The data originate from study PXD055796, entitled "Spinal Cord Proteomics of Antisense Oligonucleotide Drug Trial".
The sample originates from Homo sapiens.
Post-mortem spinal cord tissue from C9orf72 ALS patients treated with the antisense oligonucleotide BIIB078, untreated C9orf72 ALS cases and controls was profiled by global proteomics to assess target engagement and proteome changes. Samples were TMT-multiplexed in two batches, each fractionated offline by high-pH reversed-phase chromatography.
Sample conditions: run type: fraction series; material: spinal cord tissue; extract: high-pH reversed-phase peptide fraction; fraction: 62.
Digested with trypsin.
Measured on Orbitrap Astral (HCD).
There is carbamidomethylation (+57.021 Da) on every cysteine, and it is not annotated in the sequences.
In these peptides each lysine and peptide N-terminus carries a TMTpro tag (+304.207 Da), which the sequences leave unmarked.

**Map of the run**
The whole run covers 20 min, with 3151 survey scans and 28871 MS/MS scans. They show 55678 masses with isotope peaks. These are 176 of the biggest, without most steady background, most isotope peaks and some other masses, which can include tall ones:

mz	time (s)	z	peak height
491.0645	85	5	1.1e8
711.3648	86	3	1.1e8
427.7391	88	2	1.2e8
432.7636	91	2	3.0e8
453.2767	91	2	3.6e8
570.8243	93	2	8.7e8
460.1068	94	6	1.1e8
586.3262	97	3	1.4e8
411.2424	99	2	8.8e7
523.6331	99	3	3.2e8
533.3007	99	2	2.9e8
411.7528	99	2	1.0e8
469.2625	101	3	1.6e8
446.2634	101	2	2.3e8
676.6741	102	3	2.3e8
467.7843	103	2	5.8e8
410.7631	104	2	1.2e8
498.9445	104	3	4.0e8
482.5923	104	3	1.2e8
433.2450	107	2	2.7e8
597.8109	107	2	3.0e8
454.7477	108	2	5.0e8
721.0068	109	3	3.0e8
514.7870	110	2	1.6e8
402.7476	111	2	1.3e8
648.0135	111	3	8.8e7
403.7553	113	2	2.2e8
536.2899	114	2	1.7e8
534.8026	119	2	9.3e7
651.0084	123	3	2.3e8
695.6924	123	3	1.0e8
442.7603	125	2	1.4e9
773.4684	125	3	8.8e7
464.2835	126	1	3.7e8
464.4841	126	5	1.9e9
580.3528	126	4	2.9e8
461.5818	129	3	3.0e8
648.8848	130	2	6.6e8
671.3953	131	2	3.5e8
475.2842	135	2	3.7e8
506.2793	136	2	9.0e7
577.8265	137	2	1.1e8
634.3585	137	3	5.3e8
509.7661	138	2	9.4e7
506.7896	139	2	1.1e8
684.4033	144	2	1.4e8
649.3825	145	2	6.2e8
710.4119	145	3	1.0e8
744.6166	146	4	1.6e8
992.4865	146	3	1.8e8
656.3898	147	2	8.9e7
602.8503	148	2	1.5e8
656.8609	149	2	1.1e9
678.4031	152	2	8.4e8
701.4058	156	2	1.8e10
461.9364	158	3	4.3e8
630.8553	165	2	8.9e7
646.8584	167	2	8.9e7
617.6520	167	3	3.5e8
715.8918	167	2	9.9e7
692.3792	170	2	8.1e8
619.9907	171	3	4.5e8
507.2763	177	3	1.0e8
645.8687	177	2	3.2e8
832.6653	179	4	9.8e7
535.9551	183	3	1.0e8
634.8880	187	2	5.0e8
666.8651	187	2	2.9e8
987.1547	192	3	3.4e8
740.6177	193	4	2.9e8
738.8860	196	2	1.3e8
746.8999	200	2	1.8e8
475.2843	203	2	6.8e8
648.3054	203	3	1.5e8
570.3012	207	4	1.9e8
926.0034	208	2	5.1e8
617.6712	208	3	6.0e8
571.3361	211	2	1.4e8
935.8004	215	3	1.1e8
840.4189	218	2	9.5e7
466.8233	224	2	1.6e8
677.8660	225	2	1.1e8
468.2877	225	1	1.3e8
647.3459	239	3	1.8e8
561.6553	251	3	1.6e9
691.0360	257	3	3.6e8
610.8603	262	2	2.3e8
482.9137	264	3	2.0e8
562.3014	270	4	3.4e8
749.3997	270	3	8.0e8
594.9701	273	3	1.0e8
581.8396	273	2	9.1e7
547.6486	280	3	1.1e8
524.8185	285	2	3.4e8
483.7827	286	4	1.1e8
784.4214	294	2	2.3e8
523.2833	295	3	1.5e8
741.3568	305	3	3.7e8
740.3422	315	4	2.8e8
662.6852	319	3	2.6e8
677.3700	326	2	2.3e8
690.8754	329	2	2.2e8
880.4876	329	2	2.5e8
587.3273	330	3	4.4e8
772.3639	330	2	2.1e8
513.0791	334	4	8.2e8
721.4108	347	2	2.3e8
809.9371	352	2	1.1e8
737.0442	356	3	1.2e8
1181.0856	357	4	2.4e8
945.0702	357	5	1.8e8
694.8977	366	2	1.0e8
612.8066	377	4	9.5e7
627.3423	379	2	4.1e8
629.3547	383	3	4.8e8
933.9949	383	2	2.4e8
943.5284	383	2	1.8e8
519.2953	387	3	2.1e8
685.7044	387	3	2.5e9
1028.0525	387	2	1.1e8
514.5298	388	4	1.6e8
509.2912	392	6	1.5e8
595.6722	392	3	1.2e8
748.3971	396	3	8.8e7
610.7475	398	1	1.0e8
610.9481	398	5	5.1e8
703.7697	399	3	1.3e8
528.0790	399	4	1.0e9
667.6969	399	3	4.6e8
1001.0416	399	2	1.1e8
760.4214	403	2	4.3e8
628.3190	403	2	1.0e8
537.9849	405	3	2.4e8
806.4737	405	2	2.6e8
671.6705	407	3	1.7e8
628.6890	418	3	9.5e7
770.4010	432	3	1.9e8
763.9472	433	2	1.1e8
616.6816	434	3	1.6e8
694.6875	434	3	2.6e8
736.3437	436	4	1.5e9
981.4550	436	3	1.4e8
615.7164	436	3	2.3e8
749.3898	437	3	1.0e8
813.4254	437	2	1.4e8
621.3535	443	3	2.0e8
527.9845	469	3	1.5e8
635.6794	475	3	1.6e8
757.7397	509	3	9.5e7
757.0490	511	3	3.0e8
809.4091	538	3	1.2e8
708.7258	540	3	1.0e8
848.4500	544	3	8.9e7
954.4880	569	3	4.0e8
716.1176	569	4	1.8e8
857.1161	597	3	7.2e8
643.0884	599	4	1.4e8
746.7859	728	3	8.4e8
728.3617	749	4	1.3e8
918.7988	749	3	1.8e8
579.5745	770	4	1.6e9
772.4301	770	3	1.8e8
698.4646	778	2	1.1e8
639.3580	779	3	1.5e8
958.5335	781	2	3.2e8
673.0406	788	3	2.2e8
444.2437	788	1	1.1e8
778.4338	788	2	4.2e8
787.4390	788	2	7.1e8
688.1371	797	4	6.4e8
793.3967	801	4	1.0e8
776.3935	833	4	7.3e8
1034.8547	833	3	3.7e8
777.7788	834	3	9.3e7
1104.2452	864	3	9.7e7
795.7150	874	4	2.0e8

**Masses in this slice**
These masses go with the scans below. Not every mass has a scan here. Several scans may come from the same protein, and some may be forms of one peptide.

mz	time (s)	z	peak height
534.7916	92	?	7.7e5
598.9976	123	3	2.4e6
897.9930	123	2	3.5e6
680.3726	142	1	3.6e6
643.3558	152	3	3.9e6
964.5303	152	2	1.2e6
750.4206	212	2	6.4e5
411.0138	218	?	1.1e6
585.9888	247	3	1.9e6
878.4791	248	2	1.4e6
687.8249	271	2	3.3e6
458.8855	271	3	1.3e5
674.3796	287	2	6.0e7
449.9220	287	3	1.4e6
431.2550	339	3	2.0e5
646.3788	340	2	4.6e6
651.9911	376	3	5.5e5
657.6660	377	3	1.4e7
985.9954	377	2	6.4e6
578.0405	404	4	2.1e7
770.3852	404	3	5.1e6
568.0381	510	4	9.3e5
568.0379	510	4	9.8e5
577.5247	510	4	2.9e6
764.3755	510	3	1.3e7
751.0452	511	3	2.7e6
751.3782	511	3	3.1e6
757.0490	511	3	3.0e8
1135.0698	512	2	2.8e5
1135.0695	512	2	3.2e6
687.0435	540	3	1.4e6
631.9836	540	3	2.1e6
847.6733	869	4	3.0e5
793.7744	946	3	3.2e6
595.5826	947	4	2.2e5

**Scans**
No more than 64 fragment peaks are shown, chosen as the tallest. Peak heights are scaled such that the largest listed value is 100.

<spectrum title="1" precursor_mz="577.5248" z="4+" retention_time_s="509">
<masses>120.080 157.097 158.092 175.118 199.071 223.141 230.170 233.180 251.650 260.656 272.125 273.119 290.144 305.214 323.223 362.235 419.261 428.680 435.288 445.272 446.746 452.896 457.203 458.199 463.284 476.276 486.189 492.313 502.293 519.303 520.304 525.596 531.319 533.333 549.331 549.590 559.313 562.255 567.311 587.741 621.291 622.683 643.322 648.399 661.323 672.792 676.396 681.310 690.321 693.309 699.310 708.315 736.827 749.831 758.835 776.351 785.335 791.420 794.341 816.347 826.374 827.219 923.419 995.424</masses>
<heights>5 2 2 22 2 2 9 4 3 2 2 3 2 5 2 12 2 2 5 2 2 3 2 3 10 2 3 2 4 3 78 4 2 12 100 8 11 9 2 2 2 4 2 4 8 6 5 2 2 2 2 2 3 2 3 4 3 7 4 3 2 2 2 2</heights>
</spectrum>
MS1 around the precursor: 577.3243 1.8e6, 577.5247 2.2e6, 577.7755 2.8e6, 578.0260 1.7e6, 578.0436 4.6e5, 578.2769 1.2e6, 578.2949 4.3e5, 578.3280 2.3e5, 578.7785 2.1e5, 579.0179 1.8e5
Marked peaks: none made
Potential peptides: unidentified

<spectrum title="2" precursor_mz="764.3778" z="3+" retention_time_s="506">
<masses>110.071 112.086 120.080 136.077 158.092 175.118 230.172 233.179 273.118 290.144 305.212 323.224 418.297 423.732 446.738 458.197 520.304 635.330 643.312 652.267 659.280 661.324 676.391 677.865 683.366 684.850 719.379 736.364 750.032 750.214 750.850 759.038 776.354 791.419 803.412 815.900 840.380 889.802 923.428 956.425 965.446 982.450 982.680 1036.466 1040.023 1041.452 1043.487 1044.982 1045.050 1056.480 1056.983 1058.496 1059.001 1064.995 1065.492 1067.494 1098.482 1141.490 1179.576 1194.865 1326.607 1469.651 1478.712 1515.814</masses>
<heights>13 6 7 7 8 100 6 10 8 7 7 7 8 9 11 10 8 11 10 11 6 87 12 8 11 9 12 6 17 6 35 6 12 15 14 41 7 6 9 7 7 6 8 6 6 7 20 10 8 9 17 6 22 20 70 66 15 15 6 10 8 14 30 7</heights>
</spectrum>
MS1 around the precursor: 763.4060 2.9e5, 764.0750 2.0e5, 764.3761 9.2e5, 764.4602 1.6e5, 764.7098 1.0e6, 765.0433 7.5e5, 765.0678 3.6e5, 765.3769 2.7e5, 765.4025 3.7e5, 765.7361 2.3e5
Marked peaks: 175.118 (y1), 290.144 (y2), 661.324 (y6), 776.354 (y7), 923.428 (y8), 1478.712 (y15), 965.446 (y20^2), 520.304 (b3), 676.391 (b5), 158.092 (y1-NH3), 273.118 (y2-NH3), 458.197 (y4-NH3), 643.312 (y6-H2O), 112.086 (Imm-R-NH3), 120.080 (Imm-F), 305.212 (cleaved tag)
Potential peptides:
1) GTGGVDTAAVGGVFDVSNADR with a sodium ion in place of a proton (+21.982 Da); the site is not settled (confidence 40%)
2) something else (confidence 60%)
From: Creatine kinase B-type (CKB, P12277), if the peptide is right

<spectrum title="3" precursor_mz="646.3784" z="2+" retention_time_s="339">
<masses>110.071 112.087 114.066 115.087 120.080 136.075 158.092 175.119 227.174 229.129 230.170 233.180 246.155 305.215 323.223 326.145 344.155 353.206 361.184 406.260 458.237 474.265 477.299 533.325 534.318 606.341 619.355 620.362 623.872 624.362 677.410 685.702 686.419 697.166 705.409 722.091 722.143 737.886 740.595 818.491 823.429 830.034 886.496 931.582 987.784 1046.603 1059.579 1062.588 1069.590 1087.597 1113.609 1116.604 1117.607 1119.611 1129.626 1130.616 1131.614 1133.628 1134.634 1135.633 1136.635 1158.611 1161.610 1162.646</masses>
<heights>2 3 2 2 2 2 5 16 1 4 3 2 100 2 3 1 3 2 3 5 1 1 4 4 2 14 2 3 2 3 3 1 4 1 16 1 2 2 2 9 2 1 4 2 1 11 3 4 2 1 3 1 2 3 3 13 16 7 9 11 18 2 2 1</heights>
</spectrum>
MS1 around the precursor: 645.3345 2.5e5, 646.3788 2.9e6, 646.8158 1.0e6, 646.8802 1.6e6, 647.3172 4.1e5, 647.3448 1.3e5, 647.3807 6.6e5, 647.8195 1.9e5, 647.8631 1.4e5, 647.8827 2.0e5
Marked peaks: 175.119 (y1), 246.155 (y2), 361.184 (y3), 474.265 (y4), 686.419 (y6), 886.496 (y8), 406.260 (b1), 477.299 (b2), 606.341 (b3), 705.409 (b4), 818.491 (b5), 931.582 (b6), 1046.603 (b7), 158.092 (y1-NH3), 229.129 (y2-NH3), 344.155 (y3-NH3), 677.410 (a4), 227.174 (int. LL), 112.087 (Imm-R-NH3), 305.215 (cleaved tag)
Potential peptides:
1) TAEVLLDAR (confidence 99%)
From: Dystonin (DST, Q03001)

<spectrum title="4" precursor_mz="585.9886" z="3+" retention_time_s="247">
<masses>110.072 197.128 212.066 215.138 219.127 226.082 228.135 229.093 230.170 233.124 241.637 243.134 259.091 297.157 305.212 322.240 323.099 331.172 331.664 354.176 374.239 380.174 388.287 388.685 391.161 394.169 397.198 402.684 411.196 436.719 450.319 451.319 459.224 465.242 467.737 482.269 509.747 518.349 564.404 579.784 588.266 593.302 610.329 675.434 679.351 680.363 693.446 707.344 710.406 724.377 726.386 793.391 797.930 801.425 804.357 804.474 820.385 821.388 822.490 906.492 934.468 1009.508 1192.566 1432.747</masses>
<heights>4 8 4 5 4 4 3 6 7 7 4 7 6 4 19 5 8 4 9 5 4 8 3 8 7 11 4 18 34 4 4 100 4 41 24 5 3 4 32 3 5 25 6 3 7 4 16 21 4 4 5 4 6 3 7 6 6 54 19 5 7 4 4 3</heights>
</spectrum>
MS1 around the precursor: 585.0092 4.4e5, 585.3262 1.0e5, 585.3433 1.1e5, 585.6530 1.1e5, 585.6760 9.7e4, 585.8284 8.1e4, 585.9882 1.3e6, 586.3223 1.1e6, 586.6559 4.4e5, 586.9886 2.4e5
Marked peaks: 451.319 (y1), 564.404 (y2), 693.446 (y3), 822.490 (y4), 465.242 (b1), 593.302 (b2), 707.344 (b3), 821.388 (b4), 934.468 (b5), 1192.566 (b7), 675.434 (y3-H2O), 804.474 (y4-H2O), 804.357 (b4-NH3), 679.351 (a3), 793.391 (a4), 215.138 (int. LE-CO), 228.135 (int. NL), 229.093 (int. NN), 243.134 (int. LE), 259.091 (int. EE), 305.212 (cleaved tag)
Potential peptides:
1) CQNNLEEIK (confidence 99%)
From: Dystonin (DST, Q03001)

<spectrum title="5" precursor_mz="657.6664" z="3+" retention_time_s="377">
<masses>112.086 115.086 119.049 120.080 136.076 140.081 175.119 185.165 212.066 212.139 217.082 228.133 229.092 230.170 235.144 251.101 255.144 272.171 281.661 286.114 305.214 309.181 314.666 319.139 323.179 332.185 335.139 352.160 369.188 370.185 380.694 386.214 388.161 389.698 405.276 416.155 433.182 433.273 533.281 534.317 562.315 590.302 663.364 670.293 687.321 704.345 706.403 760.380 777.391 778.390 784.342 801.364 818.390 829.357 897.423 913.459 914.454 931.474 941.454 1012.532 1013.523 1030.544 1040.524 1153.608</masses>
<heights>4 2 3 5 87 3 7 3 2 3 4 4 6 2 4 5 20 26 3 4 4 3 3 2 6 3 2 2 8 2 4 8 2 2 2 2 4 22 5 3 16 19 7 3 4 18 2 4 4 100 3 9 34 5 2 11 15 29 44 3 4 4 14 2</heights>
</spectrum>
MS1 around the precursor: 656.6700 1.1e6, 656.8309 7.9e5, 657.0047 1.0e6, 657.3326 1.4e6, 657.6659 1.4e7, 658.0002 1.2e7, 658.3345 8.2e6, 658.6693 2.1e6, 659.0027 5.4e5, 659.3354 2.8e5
Marked peaks: 175.119 (y1), 272.171 (y2), 386.214 (y3), 533.281 (y4), 590.302 (y5), 704.345 (y6), 818.390 (y7), 931.474 (y8), 1030.544 (y9), 433.273 (b1), 562.315 (b2), 663.364 (b3), 778.390 (b4), 941.454 (b5), 1040.524 (b6), 1153.608 (b7), 255.144 (y2-NH3), 369.188 (y3-NH3), 687.321 (y6-NH3), 801.364 (y7-NH3), 914.454 (y8-NH3), 1013.523 (y9-NH3), 760.380 (b4-H2O), 405.276 (a1), 534.317 (a2), 913.459 (a5), 1012.532 (a6), 217.082 (int. TD), 228.133 (int. LN), 229.092 (int. NN), 286.114 (int. NNG), 319.139 (int. NGF), 433.182 (int. NNGF), 112.086 (Imm-R-NH3), 120.080 (Imm-F), 136.076 (Imm-Y), 305.214 (cleaved tag)
Potential peptides:
1) QETDYVLNNGFNPR (confidence 99%)
From: 1-phosphatidylinositol 4,5-bisphosphate phosphodiesterase delta-3 (PLCD3, Q8N3E9)

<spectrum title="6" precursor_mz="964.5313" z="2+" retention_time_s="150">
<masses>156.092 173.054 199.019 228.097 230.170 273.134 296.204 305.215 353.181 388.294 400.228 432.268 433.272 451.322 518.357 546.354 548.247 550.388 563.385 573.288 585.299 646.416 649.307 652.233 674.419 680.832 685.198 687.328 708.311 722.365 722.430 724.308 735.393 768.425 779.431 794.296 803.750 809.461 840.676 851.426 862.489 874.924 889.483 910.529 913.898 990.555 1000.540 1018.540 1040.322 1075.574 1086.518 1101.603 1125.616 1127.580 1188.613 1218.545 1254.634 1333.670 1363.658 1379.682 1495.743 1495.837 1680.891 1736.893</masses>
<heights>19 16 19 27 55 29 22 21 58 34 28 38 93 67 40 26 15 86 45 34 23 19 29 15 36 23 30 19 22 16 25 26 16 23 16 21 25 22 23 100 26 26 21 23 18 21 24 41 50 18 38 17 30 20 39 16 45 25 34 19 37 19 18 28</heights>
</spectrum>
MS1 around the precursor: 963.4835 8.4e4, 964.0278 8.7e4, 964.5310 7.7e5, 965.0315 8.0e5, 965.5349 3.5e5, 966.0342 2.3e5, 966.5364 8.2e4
Marked peaks: 451.322 (y1), 550.388 (y2), 722.430 (y4), 809.461 (y5), 910.529 (y6), 1125.616 (y8), 1254.634 (y9), 433.272 (b1), 546.354 (b2), 674.419 (b3), 1018.540 (b6), 1000.540 (b6-H2O), 1101.603 (b7-H2O), 1188.613 (b8-H2O), 518.357 (a2), 646.416 (a3), 990.555 (a6), 305.215 (cleaved tag)
Potential peptides:
1) QLQESQTSGDVK (confidence 99%)
From: Dystonin (DST, Q03001)

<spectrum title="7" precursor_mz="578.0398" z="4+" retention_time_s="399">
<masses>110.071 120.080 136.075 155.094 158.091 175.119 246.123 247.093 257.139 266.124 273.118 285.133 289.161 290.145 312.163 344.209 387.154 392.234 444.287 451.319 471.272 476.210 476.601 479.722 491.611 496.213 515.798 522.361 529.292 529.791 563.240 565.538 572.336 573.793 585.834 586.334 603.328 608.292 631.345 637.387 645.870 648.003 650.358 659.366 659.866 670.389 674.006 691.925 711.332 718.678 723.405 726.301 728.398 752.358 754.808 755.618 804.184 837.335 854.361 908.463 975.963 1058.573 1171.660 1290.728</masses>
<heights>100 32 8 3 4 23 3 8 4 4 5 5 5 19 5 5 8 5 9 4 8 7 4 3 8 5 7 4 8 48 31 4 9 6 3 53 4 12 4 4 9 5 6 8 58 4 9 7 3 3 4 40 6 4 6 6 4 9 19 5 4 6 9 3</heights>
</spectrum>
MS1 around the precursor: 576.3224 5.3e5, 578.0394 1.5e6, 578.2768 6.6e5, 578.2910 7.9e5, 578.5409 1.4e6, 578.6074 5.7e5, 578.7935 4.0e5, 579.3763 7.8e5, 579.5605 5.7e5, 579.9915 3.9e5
Marked peaks: 175.119 (y1), 290.145 (y2), 476.210 (y4), 563.240 (y5), 726.301 (y6), 854.361 (y7), 496.213 (y8^2), 344.209 (b3^2), 1058.573 (b6), 529.791 (b6^2), 1171.660 (b7), 586.334 (b7^2), 659.866 (b8^2), 728.398 (b9^2), 674.006 (b14^3), 158.091 (y1-NH3), 273.118 (y2-NH3), 837.335 (y7-NH3), 670.389 (b3-NH3), 392.234 (b4-NH3^2), 908.463 (b12-H2O^2), 257.139 (int. FH-CO), 266.124 (int. HQ), 285.133 (int. FH), 110.071 (Imm-H), 120.080 (Imm-F), 136.075 (Imm-Y)
Potential peptides:
1) RPELEEIFHQYSGEDR (confidence 99%)
From: 1-phosphatidylinositol 4,5-bisphosphate phosphodiesterase delta-3 (PLCD3, Q8N3E9)

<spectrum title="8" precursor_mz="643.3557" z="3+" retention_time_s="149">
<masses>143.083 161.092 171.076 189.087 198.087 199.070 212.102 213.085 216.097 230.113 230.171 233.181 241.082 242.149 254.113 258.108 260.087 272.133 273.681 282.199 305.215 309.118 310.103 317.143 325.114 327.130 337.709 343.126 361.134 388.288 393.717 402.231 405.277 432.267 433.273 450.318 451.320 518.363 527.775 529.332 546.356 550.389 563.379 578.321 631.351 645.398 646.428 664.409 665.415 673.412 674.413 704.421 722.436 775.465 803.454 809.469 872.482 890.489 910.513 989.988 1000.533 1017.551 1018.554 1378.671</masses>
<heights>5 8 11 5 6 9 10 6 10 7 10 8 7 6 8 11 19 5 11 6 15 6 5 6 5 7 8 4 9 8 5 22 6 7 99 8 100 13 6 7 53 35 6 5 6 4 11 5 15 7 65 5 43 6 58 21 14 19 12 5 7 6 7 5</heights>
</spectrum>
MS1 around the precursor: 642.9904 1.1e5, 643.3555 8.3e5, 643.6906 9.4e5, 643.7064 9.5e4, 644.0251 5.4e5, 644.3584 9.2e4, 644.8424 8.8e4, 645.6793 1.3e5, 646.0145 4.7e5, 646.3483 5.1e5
Same neutral mass as scan 6, at another charge and at about the same time. Recurring here: that scan's b2, b3, b6, y1, y2, y4, y5 and y6.
Marked peaks: 451.320 (y1), 550.389 (y2), 665.415 (y3), 722.436 (y4), 809.469 (y5), 910.513 (y6), 433.273 (b1), 546.356 (b2), 674.413 (b3), 803.454 (b4), 890.489 (b5), 1018.554 (b6), 1378.671 (b10), 704.421 (y4-H2O), 529.332 (b2-NH3), 872.482 (b5-H2O), 1000.533 (b6-H2O), 405.277 (a1), 518.363 (a2), 646.428 (a3), 775.465 (a4), 161.092 (int. TS-CO), 171.076 (int. TS-H2O), 189.087 (int. TS), 198.087 (int. SQ-H2O), 212.102 (int. QT-H2O), 216.097 (int. SQ), 230.113 (int. QT), 242.149 (int. LQ), 258.108 (int. QE), 260.087 (int. SGD), 317.143 (int. SQT), 361.134 (int. TSGD), 305.215 (cleaved tag)
Potential peptides:
1) QLQESQTSGDVK (confidence 99%)
From: Dystonin (DST, Q03001)

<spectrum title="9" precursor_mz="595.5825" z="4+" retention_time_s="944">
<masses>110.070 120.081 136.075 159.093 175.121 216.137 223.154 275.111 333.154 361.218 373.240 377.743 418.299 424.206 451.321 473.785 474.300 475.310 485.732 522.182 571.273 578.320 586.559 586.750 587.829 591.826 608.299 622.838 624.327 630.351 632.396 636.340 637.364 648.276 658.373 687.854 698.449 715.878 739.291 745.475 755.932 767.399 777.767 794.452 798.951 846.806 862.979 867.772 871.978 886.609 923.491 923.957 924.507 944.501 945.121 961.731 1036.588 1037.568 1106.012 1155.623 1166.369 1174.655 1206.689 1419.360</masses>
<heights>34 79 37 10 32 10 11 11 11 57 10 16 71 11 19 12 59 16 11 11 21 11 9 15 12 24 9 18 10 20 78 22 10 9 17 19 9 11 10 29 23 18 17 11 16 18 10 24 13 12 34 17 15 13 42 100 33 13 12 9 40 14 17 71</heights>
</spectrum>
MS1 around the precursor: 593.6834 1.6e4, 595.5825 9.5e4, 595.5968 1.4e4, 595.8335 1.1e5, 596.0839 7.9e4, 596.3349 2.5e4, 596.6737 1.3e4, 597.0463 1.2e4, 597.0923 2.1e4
Marked peaks: 175.121 (y1), 361.218 (y3), 474.300 (y4), 637.364 (y5), 923.491 (y8), 622.838 (y11^2), 715.878 (y12^2), 418.299 (b1), 632.396 (b3), 745.475 (b4), 1206.689 (b8), 871.978 (b13^2), 1155.623 (y10-H2O), 578.320 (y10-H2O^2), 862.979 (b13-H2O^2), 944.501 (b14-H2O^2), 110.070 (Imm-H), 120.081 (Imm-F), 136.075 (Imm-Y), 159.093 (Imm-W)
Potential peptides:
1) LVDLFGWAHLANTYISVR (confidence 99%)
From: Gamma-adducin (ADD3, Q9UEY8)

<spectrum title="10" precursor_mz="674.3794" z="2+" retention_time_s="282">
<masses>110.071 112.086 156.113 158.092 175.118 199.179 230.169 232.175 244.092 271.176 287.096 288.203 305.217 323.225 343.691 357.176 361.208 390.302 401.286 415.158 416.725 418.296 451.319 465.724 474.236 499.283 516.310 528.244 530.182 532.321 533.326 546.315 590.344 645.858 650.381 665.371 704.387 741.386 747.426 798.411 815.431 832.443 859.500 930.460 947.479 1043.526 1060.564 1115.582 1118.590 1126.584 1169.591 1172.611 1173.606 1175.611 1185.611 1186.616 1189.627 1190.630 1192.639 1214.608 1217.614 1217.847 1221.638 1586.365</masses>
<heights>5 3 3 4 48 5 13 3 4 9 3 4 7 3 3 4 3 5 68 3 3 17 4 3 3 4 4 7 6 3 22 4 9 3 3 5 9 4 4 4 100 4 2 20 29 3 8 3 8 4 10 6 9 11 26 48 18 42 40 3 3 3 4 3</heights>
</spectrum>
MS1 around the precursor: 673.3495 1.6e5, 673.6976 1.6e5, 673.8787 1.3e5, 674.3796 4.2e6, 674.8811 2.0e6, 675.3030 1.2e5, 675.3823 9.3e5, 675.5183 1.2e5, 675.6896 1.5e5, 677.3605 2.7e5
Marked peaks: 175.118 (y1), 288.203 (y2), 401.286 (y3), 516.310 (y4), 815.431 (y7), 930.460 (y8), 418.296 (b1), 533.326 (b2), 590.344 (b3), 704.387 (b4), 832.443 (b5), 947.479 (b6), 1060.564 (b7), 158.092 (y1-NH3), 271.176 (y2-NH3), 499.283 (y4-NH3), 741.386 (y6-NH3), 798.411 (y7-NH3), 1043.526 (b7-NH3), 390.302 (a1), 665.371 (prec-H2O^2), 244.092 (int. QD), 287.096 (int. DGN), 357.176 (int. QDL), 415.158 (int. DGNQ), 112.086 (Imm-R-NH3)
Potential peptides:
1) LDGNQDLIR (confidence 99%)
From: Isocitrate dehydrogenase [NADP], mitochondrial (IDH2, P48735)

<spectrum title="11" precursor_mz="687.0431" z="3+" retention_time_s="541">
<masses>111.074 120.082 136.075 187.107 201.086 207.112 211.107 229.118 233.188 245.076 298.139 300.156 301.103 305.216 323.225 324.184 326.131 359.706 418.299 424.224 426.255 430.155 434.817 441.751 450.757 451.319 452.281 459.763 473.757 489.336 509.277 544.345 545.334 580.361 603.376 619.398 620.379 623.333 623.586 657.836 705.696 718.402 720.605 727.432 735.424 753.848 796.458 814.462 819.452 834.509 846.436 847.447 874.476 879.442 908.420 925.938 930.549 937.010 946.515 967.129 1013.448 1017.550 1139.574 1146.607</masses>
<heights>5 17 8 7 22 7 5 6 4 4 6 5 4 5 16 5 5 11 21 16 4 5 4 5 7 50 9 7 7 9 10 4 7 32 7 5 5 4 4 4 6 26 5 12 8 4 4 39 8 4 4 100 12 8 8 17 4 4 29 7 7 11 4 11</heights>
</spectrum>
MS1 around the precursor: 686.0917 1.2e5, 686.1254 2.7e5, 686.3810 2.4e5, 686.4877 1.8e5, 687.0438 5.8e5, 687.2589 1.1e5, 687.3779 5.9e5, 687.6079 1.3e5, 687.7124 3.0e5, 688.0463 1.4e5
Marked peaks: 451.319 (y1), 580.361 (y2), 727.432 (y3), 814.462 (y4), 418.299 (b1), 489.336 (b2), 603.376 (b4), 718.402 (b5), 847.447 (b6), 946.515 (b7), 1017.550 (b8), 1146.607 (b9), 796.458 (y4-H2O), 819.452 (a6), 187.107 (int. VS), 201.086 (int. AE), 211.107 (int. EV-H2O), 229.118 (int. EV), 245.076 (int. DE), 300.156 (int. EVA), 120.082 (Imm-F), 305.216 (cleaved tag)
Potential peptides:
1) IAGGDEVAEVSFEK (confidence 99%)
From: Kinesin-like protein KIF13B (KIF13B, Q9NQT8)

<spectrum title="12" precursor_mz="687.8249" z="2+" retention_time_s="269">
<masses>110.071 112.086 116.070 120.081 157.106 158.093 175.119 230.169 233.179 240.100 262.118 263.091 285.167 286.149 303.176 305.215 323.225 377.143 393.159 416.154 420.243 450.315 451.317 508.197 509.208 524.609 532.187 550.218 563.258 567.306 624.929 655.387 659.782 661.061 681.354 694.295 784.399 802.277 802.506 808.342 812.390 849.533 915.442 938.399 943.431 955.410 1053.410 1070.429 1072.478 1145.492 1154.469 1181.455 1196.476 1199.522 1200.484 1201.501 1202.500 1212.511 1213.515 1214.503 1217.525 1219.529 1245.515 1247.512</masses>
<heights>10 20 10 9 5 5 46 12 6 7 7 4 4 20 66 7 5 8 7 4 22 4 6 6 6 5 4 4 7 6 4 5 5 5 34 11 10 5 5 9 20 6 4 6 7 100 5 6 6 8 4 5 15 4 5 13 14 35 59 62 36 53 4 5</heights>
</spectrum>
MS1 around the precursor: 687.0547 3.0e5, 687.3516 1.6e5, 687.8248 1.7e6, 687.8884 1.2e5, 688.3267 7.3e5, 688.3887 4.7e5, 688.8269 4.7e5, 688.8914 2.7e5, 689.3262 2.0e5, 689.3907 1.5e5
Marked peaks: 175.119 (y1), 303.176 (y2), 563.258 (y4), 694.295 (y5), 808.342 (y6), 955.410 (y7), 420.243 (b1), 567.306 (b2), 681.354 (b3), 812.390 (b4), 943.431 (b5), 1072.478 (b6), 158.093 (y1-NH3), 285.167 (y2-H2O), 286.149 (y2-NH3), 784.399 (a4), 915.442 (a5), 262.118 (int. FN), 393.159 (int. FNM), 112.086 (Imm-R-NH3), 120.081 (Imm-F), 305.215 (cleaved tag)
Potential peptides:
1) DFNMMEQR (confidence 99%)
From: Gamma-adducin (ADD3, Q9UEY8)

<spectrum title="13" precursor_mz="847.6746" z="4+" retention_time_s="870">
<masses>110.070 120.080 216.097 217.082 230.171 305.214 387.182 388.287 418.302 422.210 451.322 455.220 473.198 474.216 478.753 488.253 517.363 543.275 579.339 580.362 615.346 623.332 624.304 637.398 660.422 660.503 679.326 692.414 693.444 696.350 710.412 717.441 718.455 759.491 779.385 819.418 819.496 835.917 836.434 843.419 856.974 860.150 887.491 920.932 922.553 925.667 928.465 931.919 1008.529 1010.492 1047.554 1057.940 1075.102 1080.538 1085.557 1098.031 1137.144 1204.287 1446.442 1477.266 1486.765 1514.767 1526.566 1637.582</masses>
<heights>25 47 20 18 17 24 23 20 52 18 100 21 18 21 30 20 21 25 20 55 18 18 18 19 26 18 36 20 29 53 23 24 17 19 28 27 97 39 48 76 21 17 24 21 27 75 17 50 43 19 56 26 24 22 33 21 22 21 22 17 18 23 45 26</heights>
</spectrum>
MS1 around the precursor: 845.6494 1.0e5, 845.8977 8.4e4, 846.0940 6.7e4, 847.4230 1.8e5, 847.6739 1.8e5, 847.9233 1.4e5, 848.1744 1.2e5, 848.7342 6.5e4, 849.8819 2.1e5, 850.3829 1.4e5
Marked peaks: 451.322 (y1), 580.362 (y2), 693.444 (y3), 922.553 (y5), 696.350 (b3), 843.419 (b4), 1085.557 (b6), 473.198 (int. QESQ), 120.080 (Imm-F), 305.214 (cleaved tag)
Potential peptides:
1) FEDFLEDSQESQVFSGSDITQLEK isolated at M+1 (confidence 90%)
From: Dystonin (DST, Q03001)

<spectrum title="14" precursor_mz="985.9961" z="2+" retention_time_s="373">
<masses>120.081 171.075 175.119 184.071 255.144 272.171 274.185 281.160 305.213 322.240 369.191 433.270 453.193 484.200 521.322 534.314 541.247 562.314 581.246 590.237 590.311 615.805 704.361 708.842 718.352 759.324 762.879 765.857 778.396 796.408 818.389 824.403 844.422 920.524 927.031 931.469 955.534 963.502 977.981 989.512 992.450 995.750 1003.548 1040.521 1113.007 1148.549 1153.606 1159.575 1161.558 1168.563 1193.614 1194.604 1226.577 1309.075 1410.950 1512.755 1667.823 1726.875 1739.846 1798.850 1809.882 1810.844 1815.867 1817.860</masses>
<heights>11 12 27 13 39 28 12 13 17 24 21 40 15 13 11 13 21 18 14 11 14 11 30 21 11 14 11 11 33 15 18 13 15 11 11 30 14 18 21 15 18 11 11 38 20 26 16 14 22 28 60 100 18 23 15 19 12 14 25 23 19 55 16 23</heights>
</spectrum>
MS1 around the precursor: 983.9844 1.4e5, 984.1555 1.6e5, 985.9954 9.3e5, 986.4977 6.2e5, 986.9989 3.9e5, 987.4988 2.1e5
Same neutral mass as scan 5, at another charge and at about the same time. The peaks in common include that scan's b6, b7, y1, y2, y5, y6, y7 and y8.
Marked peaks: 175.119 (y1), 272.171 (y2), 590.311 (y5), 704.361 (y6), 818.389 (y7), 931.469 (y8), 1193.614 (y10), 433.270 (b1), 562.314 (b2), 778.396 (b4), 1040.521 (b6), 1153.606 (b7), 255.144 (y2-NH3), 369.191 (y3-NH3), 534.314 (a2), 120.081 (Imm-F), 305.213 (cleaved tag)
Potential peptides:
1) QETDYVLNNGFNPR (confidence 99%)
From: 1-phosphatidylinositol 4,5-bisphosphate phosphodiesterase delta-3 (PLCD3, Q8N3E9)

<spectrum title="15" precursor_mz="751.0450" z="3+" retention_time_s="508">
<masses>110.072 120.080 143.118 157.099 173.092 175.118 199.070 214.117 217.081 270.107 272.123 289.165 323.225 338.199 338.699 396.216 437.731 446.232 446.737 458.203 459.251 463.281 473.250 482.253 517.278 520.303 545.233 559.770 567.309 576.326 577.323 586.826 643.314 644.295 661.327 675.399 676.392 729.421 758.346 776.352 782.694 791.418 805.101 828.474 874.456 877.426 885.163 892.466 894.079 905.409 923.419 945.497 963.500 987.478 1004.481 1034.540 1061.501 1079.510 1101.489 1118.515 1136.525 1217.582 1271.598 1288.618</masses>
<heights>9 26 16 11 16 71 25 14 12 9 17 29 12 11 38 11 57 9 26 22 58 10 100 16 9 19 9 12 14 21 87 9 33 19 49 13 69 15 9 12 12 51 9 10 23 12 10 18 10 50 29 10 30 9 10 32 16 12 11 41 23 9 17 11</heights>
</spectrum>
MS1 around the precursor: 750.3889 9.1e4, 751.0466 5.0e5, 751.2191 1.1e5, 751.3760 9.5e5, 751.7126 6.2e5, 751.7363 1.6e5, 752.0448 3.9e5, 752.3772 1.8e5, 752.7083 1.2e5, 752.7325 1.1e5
Marked peaks: none made
Potential peptides: unassigned

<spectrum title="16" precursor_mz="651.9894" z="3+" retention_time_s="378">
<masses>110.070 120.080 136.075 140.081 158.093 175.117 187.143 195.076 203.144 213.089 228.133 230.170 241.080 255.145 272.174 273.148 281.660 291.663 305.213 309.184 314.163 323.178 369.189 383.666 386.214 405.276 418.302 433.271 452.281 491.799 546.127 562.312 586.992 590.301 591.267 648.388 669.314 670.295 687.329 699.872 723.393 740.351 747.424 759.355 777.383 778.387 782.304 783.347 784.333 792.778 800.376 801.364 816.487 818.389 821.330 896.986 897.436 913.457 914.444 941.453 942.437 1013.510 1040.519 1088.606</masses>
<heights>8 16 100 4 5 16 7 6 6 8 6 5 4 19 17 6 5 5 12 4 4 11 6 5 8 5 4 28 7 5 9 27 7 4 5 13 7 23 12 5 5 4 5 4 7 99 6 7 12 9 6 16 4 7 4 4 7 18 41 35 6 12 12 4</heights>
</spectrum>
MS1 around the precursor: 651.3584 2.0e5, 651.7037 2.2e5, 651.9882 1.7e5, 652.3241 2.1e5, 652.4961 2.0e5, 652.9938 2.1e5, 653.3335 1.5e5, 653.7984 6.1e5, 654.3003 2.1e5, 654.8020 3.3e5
Relative to scan 5, this peptide measures about 17.03 Da lighter. Shared peaks include scan 5's b2, b4, b5, b6, y1, y2, y3 and y5. Moved by the same mass: that scan's y6 to 687.329, y7 to 801.364, y8 to 914.444, y9 to 1013.510.
Marked peaks: 175.117 (y1), 272.174 (y2), 386.214 (y3), 590.301 (y5), 687.329 (y6), 801.364 (y7), 914.444 (y8), 1013.510 (y9), 433.271 (b1), 562.312 (b2), 778.387 (b4), 941.453 (b5), 1040.519 (b6), 158.093 (y1-NH3), 255.145 (y2-NH3), 369.189 (y3-NH3), 670.295 (y6-NH3), 784.333 (y7-NH3), 405.276 (a1), 913.457 (a5), 228.133 (int. LN), 120.080 (Imm-F), 136.075 (Imm-Y), 305.213 (cleaved tag)
Potential peptides:
1) QETDYVLNN(-nh3)GFNPR (confidence 70%)
2) something else (confidence 30%)
From: 1-phosphatidylinositol 4,5-bisphosphate phosphodiesterase delta-3 (PLCD3, Q8N3E9), if the peptide is right

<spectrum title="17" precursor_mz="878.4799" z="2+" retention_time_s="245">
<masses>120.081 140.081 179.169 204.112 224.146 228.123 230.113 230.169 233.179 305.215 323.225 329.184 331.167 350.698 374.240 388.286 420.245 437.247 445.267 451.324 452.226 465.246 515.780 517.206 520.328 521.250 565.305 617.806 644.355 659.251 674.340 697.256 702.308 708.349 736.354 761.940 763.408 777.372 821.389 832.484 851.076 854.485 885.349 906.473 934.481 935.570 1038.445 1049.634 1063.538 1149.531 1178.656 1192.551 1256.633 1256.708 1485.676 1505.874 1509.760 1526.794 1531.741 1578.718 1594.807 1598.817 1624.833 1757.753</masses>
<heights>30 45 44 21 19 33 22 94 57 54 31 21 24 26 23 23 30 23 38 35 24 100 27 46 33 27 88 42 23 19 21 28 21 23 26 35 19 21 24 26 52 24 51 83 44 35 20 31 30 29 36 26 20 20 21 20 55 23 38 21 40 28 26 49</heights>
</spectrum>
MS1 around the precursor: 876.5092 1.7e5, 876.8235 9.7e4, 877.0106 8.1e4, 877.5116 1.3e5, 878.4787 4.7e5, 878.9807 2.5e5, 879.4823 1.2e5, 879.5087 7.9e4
Same neutral mass as scan 4, in a different charge state and at about the same time. Shared peaks include that scan's b1, b4, b5, b7 and y1.
Marked peaks: 451.324 (y1), 935.570 (y5), 1049.634 (y6), 465.246 (b1), 821.389 (b4), 934.481 (b5), 1192.551 (b7), 437.247 (a1), 565.305 (a2), 305.215 (cleaved tag)
Potential peptides:
1) CQNNLEEIK (confidence 99%)
From: Dystonin (DST, Q03001)

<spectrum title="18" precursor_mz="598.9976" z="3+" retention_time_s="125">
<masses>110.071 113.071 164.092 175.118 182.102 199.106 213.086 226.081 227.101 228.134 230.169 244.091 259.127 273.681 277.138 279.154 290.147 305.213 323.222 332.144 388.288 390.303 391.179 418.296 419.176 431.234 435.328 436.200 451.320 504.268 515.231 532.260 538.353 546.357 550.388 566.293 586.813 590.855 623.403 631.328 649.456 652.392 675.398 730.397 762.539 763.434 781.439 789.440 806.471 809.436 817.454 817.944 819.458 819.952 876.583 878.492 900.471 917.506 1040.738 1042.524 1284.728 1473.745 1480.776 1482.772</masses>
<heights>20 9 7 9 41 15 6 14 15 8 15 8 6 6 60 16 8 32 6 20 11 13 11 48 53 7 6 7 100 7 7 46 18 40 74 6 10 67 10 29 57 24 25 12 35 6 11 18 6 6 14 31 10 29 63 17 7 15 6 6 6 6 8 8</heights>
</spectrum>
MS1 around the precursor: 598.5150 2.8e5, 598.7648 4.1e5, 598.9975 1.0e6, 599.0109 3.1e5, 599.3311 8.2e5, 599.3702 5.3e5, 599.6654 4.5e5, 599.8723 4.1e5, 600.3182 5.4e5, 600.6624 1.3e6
Marked peaks: 451.320 (y1), 538.353 (y2), 652.392 (y3), 781.439 (y4), 878.492 (y5), 418.296 (b1), 546.357 (b2), 675.398 (b3), 789.440 (b4), 917.506 (b5), 763.434 (y4-H2O), 431.234 (y5-NH3^2), 900.471 (b5-NH3), 390.303 (a1), 305.213 (cleaved tag)
Potential peptides:
1) IQENQPENSK (confidence 99%)
From: Dystonin (DST, Q03001)

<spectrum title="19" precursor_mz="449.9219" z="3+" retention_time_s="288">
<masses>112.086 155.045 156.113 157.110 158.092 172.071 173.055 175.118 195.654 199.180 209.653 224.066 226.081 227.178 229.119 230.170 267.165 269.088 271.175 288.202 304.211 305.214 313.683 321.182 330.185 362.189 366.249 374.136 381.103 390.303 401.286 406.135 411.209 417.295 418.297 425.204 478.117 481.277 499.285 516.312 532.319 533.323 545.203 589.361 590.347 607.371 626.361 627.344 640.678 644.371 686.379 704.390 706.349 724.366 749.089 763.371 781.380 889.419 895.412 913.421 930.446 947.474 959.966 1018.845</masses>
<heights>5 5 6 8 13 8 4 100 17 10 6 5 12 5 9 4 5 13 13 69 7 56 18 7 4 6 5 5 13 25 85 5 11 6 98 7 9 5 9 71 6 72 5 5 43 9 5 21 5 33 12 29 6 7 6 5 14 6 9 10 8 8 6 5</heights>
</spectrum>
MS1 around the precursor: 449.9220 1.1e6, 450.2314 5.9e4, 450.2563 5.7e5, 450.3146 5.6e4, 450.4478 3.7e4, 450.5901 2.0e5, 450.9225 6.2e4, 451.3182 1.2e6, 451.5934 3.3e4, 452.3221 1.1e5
The same neutral mass as scan 10, in a different charge state and at about the same time. The peaks in common include scan 10's b2, b3, b4, b6, y1, y2, y3 and y4.
Marked peaks: 175.118 (y1), 288.202 (y2), 401.286 (y3), 516.312 (y4), 644.371 (y5), 418.297 (b1), 533.323 (b2), 590.347 (b3), 704.390 (b4), 947.474 (b6), 157.110 (y1-H2O), 158.092 (y1-NH3), 271.175 (y2-NH3), 499.285 (y4-NH3), 626.361 (y5-H2O), 627.344 (y5-NH3), 313.683 (y5-H2O^2), 686.379 (b4-H2O), 390.303 (a1), 172.071 (int. GN), 173.055 (int. DG), 229.119 (int. DL), 112.086 (Imm-R-NH3), 305.214 (cleaved tag)
Potential peptides:
1) LDGNQDLIR (confidence 99%)
From: Isocitrate dehydrogenase [NADP], mitochondrial (IDH2, P48735)

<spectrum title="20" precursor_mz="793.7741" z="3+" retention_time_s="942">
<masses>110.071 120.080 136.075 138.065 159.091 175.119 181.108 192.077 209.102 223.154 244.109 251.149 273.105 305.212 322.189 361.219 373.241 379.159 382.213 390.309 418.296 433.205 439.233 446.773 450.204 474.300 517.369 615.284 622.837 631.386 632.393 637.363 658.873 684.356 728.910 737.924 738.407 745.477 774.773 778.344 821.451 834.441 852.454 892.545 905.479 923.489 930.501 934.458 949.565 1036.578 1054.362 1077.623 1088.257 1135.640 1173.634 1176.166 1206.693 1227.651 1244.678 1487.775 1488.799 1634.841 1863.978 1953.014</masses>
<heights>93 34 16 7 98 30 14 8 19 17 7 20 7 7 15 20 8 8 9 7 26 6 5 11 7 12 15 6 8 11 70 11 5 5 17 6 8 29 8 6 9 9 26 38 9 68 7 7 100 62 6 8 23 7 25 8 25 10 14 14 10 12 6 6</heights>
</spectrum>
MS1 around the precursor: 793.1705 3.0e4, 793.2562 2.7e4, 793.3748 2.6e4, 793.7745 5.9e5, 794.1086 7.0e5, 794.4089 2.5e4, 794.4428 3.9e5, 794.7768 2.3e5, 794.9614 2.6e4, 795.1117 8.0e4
The same neutral mass as scan 9, at another charge and at about the same time. The peaks in common include scan 9's b4, b8, y1, y3, y4, y5, y8 and y11^2.
Marked peaks: 175.119 (y1), 361.219 (y3), 474.300 (y4), 637.363 (y5), 738.407 (y6), 852.454 (y7), 923.489 (y8), 1036.578 (y9), 1173.634 (y10), 1244.678 (y11), 622.837 (y11^2), 1487.775 (y13), 1634.841 (y14), 418.296 (b1), 517.369 (b2), 632.393 (b3), 745.477 (b4), 892.545 (b5), 949.565 (b6), 1135.640 (b7), 1206.693 (b8), 728.910 (b10^2), 821.451 (b12^2), 834.441 (y7-H2O), 905.479 (y8-H2O), 1227.651 (y11-NH3), 390.309 (a1), 181.108 (int. AH-CO), 209.102 (int. AH), 223.154 (int. HL-CO), 244.109 (int. GW), 251.149 (int. HL), 322.189 (int. AHL), 379.159 (int. NTY), 433.205 (int. DLFG), 110.071 (Imm-H), 120.080 (Imm-F), 136.075 (Imm-Y), 159.091 (Imm-W), 305.212 (cleaved tag)
Potential peptides:
1) LVDLFGWAHLANTYISVR (confidence 99%)
From: Gamma-adducin (ADD3, Q9UEY8)

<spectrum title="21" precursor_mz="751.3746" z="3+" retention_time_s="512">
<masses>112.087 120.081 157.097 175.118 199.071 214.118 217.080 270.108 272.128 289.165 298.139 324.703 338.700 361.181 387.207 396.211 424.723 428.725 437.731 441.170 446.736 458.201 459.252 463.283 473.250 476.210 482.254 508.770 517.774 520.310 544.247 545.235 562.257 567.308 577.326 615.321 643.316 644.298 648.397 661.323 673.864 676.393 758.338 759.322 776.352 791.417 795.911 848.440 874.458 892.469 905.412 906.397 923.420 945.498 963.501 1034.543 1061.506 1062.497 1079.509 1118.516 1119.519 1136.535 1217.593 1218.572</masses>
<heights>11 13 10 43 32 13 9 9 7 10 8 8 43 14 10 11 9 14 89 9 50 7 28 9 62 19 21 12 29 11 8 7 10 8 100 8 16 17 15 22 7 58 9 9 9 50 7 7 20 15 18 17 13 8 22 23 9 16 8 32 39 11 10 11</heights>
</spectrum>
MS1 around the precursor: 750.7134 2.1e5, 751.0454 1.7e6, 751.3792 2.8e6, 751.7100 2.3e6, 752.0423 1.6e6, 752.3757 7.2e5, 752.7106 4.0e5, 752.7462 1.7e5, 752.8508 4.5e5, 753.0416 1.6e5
Marked peaks: none made
Potential peptides: unknown

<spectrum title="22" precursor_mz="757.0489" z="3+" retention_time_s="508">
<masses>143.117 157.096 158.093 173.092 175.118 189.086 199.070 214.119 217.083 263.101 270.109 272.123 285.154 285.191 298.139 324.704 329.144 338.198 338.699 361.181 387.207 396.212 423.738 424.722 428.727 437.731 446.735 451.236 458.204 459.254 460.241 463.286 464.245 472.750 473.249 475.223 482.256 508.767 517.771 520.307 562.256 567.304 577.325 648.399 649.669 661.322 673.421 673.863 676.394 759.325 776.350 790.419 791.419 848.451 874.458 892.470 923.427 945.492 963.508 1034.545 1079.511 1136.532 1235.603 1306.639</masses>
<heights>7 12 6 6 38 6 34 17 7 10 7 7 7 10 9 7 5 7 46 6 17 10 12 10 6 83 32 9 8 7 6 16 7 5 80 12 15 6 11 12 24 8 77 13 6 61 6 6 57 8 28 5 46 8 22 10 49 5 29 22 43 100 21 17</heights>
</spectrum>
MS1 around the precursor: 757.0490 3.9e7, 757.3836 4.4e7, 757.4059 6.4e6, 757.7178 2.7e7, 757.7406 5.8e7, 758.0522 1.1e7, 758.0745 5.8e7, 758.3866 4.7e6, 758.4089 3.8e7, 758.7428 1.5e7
Marked peaks: 175.118 (y1), 361.181 (y3), 475.223 (y4), 562.256 (y5), 661.322 (y6), 776.350 (y7), 923.427 (y8), 1079.511 (y10), 1136.532 (y11), 1235.603 (y12), 1306.639 (y13), 463.286 (b2), 520.307 (b3), 577.325 (b4), 676.394 (b5), 791.419 (b6), 892.470 (b7), 963.508 (b8), 1034.545 (b9), 158.093 (y1-NH3), 458.204 (y4-NH3), 759.325 (y7-NH3), 874.458 (b7-H2O), 945.492 (b8-H2O), 648.399 (a5), 157.096 (int. GV), 173.092 (int. TA), 189.086 (int. DT-CO), 199.070 (int. DT-H2O), 214.119 (int. GGV), 217.083 (int. DT), 263.101 (int. FD), 272.123 (int. GVD), 285.154 (int. AVGG), 329.144 (int. GGVD)
Potential peptides:
1) GTGGVDTAAVGGVFDVSNADR (confidence 99%)
From: Creatine kinase B-type (CKB, P12277)

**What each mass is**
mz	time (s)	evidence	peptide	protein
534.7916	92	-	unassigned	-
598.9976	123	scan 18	IQENQPENSK	DST
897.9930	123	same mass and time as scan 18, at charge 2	IQENQPENSK	DST
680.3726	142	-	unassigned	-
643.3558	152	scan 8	QLQESQTSGDVK	DST
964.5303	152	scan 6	QLQESQTSGDVK	DST
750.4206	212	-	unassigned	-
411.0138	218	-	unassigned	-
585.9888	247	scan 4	CQNNLEEIK	DST
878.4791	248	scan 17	CQNNLEEIK	DST
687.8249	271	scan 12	DFNMMEQR	ADD3
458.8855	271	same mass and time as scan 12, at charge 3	DFNMMEQR	ADD3
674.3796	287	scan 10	LDGNQDLIR	IDH2
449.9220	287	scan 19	LDGNQDLIR	IDH2
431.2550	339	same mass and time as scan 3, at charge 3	TAEVLLDAR	DST
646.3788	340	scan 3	TAEVLLDAR	DST
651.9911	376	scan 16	QETDYVLNN(-nh3)GFNPR (uncertain)	PLCD3, if the peptide is right
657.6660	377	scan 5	QETDYVLNNGFNPR	PLCD3
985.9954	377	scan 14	QETDYVLNNGFNPR	PLCD3
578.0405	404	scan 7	RPELEEIFHQYSGEDR	PLCD3
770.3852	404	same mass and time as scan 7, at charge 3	RPELEEIFHQYSGEDR	PLCD3
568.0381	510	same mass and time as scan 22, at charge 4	GTGGVDTAAVGGVFDVSNADR	CKB
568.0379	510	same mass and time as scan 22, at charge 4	GTGGVDTAAVGGVFDVSNADR	CKB
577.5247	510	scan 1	unassigned	-
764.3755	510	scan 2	GTGGVDTAAVGGVFDVSNADR and a sodium ion in place of a proton (+21.982 Da), position not fixed by the fragments (only a guess)	CKB, if the peptide is right
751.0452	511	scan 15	unassigned	-
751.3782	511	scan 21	unassigned	-
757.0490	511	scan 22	GTGGVDTAAVGGVFDVSNADR	CKB
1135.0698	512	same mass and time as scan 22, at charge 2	GTGGVDTAAVGGVFDVSNADR	CKB
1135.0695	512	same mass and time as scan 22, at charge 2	GTGGVDTAAVGGVFDVSNADR	CKB
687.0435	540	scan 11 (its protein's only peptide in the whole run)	IAGGDEVAEVSFEK	KIF13B (rests on one peptide)
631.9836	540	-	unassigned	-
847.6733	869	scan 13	FEDFLEDSQESQVFSGSDITQLEK isolated at M+1	DST
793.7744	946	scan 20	LVDLFGWAHLANTYISVR	ADD3
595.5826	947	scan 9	LVDLFGWAHLANTYISVR	ADD3

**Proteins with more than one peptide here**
- Scans 3, 4, 6, 8, 13, 17 and 18: 5 peptides of Dystonin (DST, Q03001). These scans cover residues 1016-1039, 1316-1325, 1535-1546, 4109-4117 and 4974-4982 of its 7570 residues.
- Scans 5, 7 and 14: 2 peptides of 1-phosphatidylinositol 4,5-bisphosphate phosphodiesterase delta-3 (PLCD3, Q8N3E9). These scans cover residues 253-268 and 702-715 of its 789 residues. Scan 16 may belong here too.
- Scans 9, 12 and 20: 2 peptides of Gamma-adducin (ADD3, Q9UEY8). These scans cover residues 48-55 and 147-164 of its 706 residues.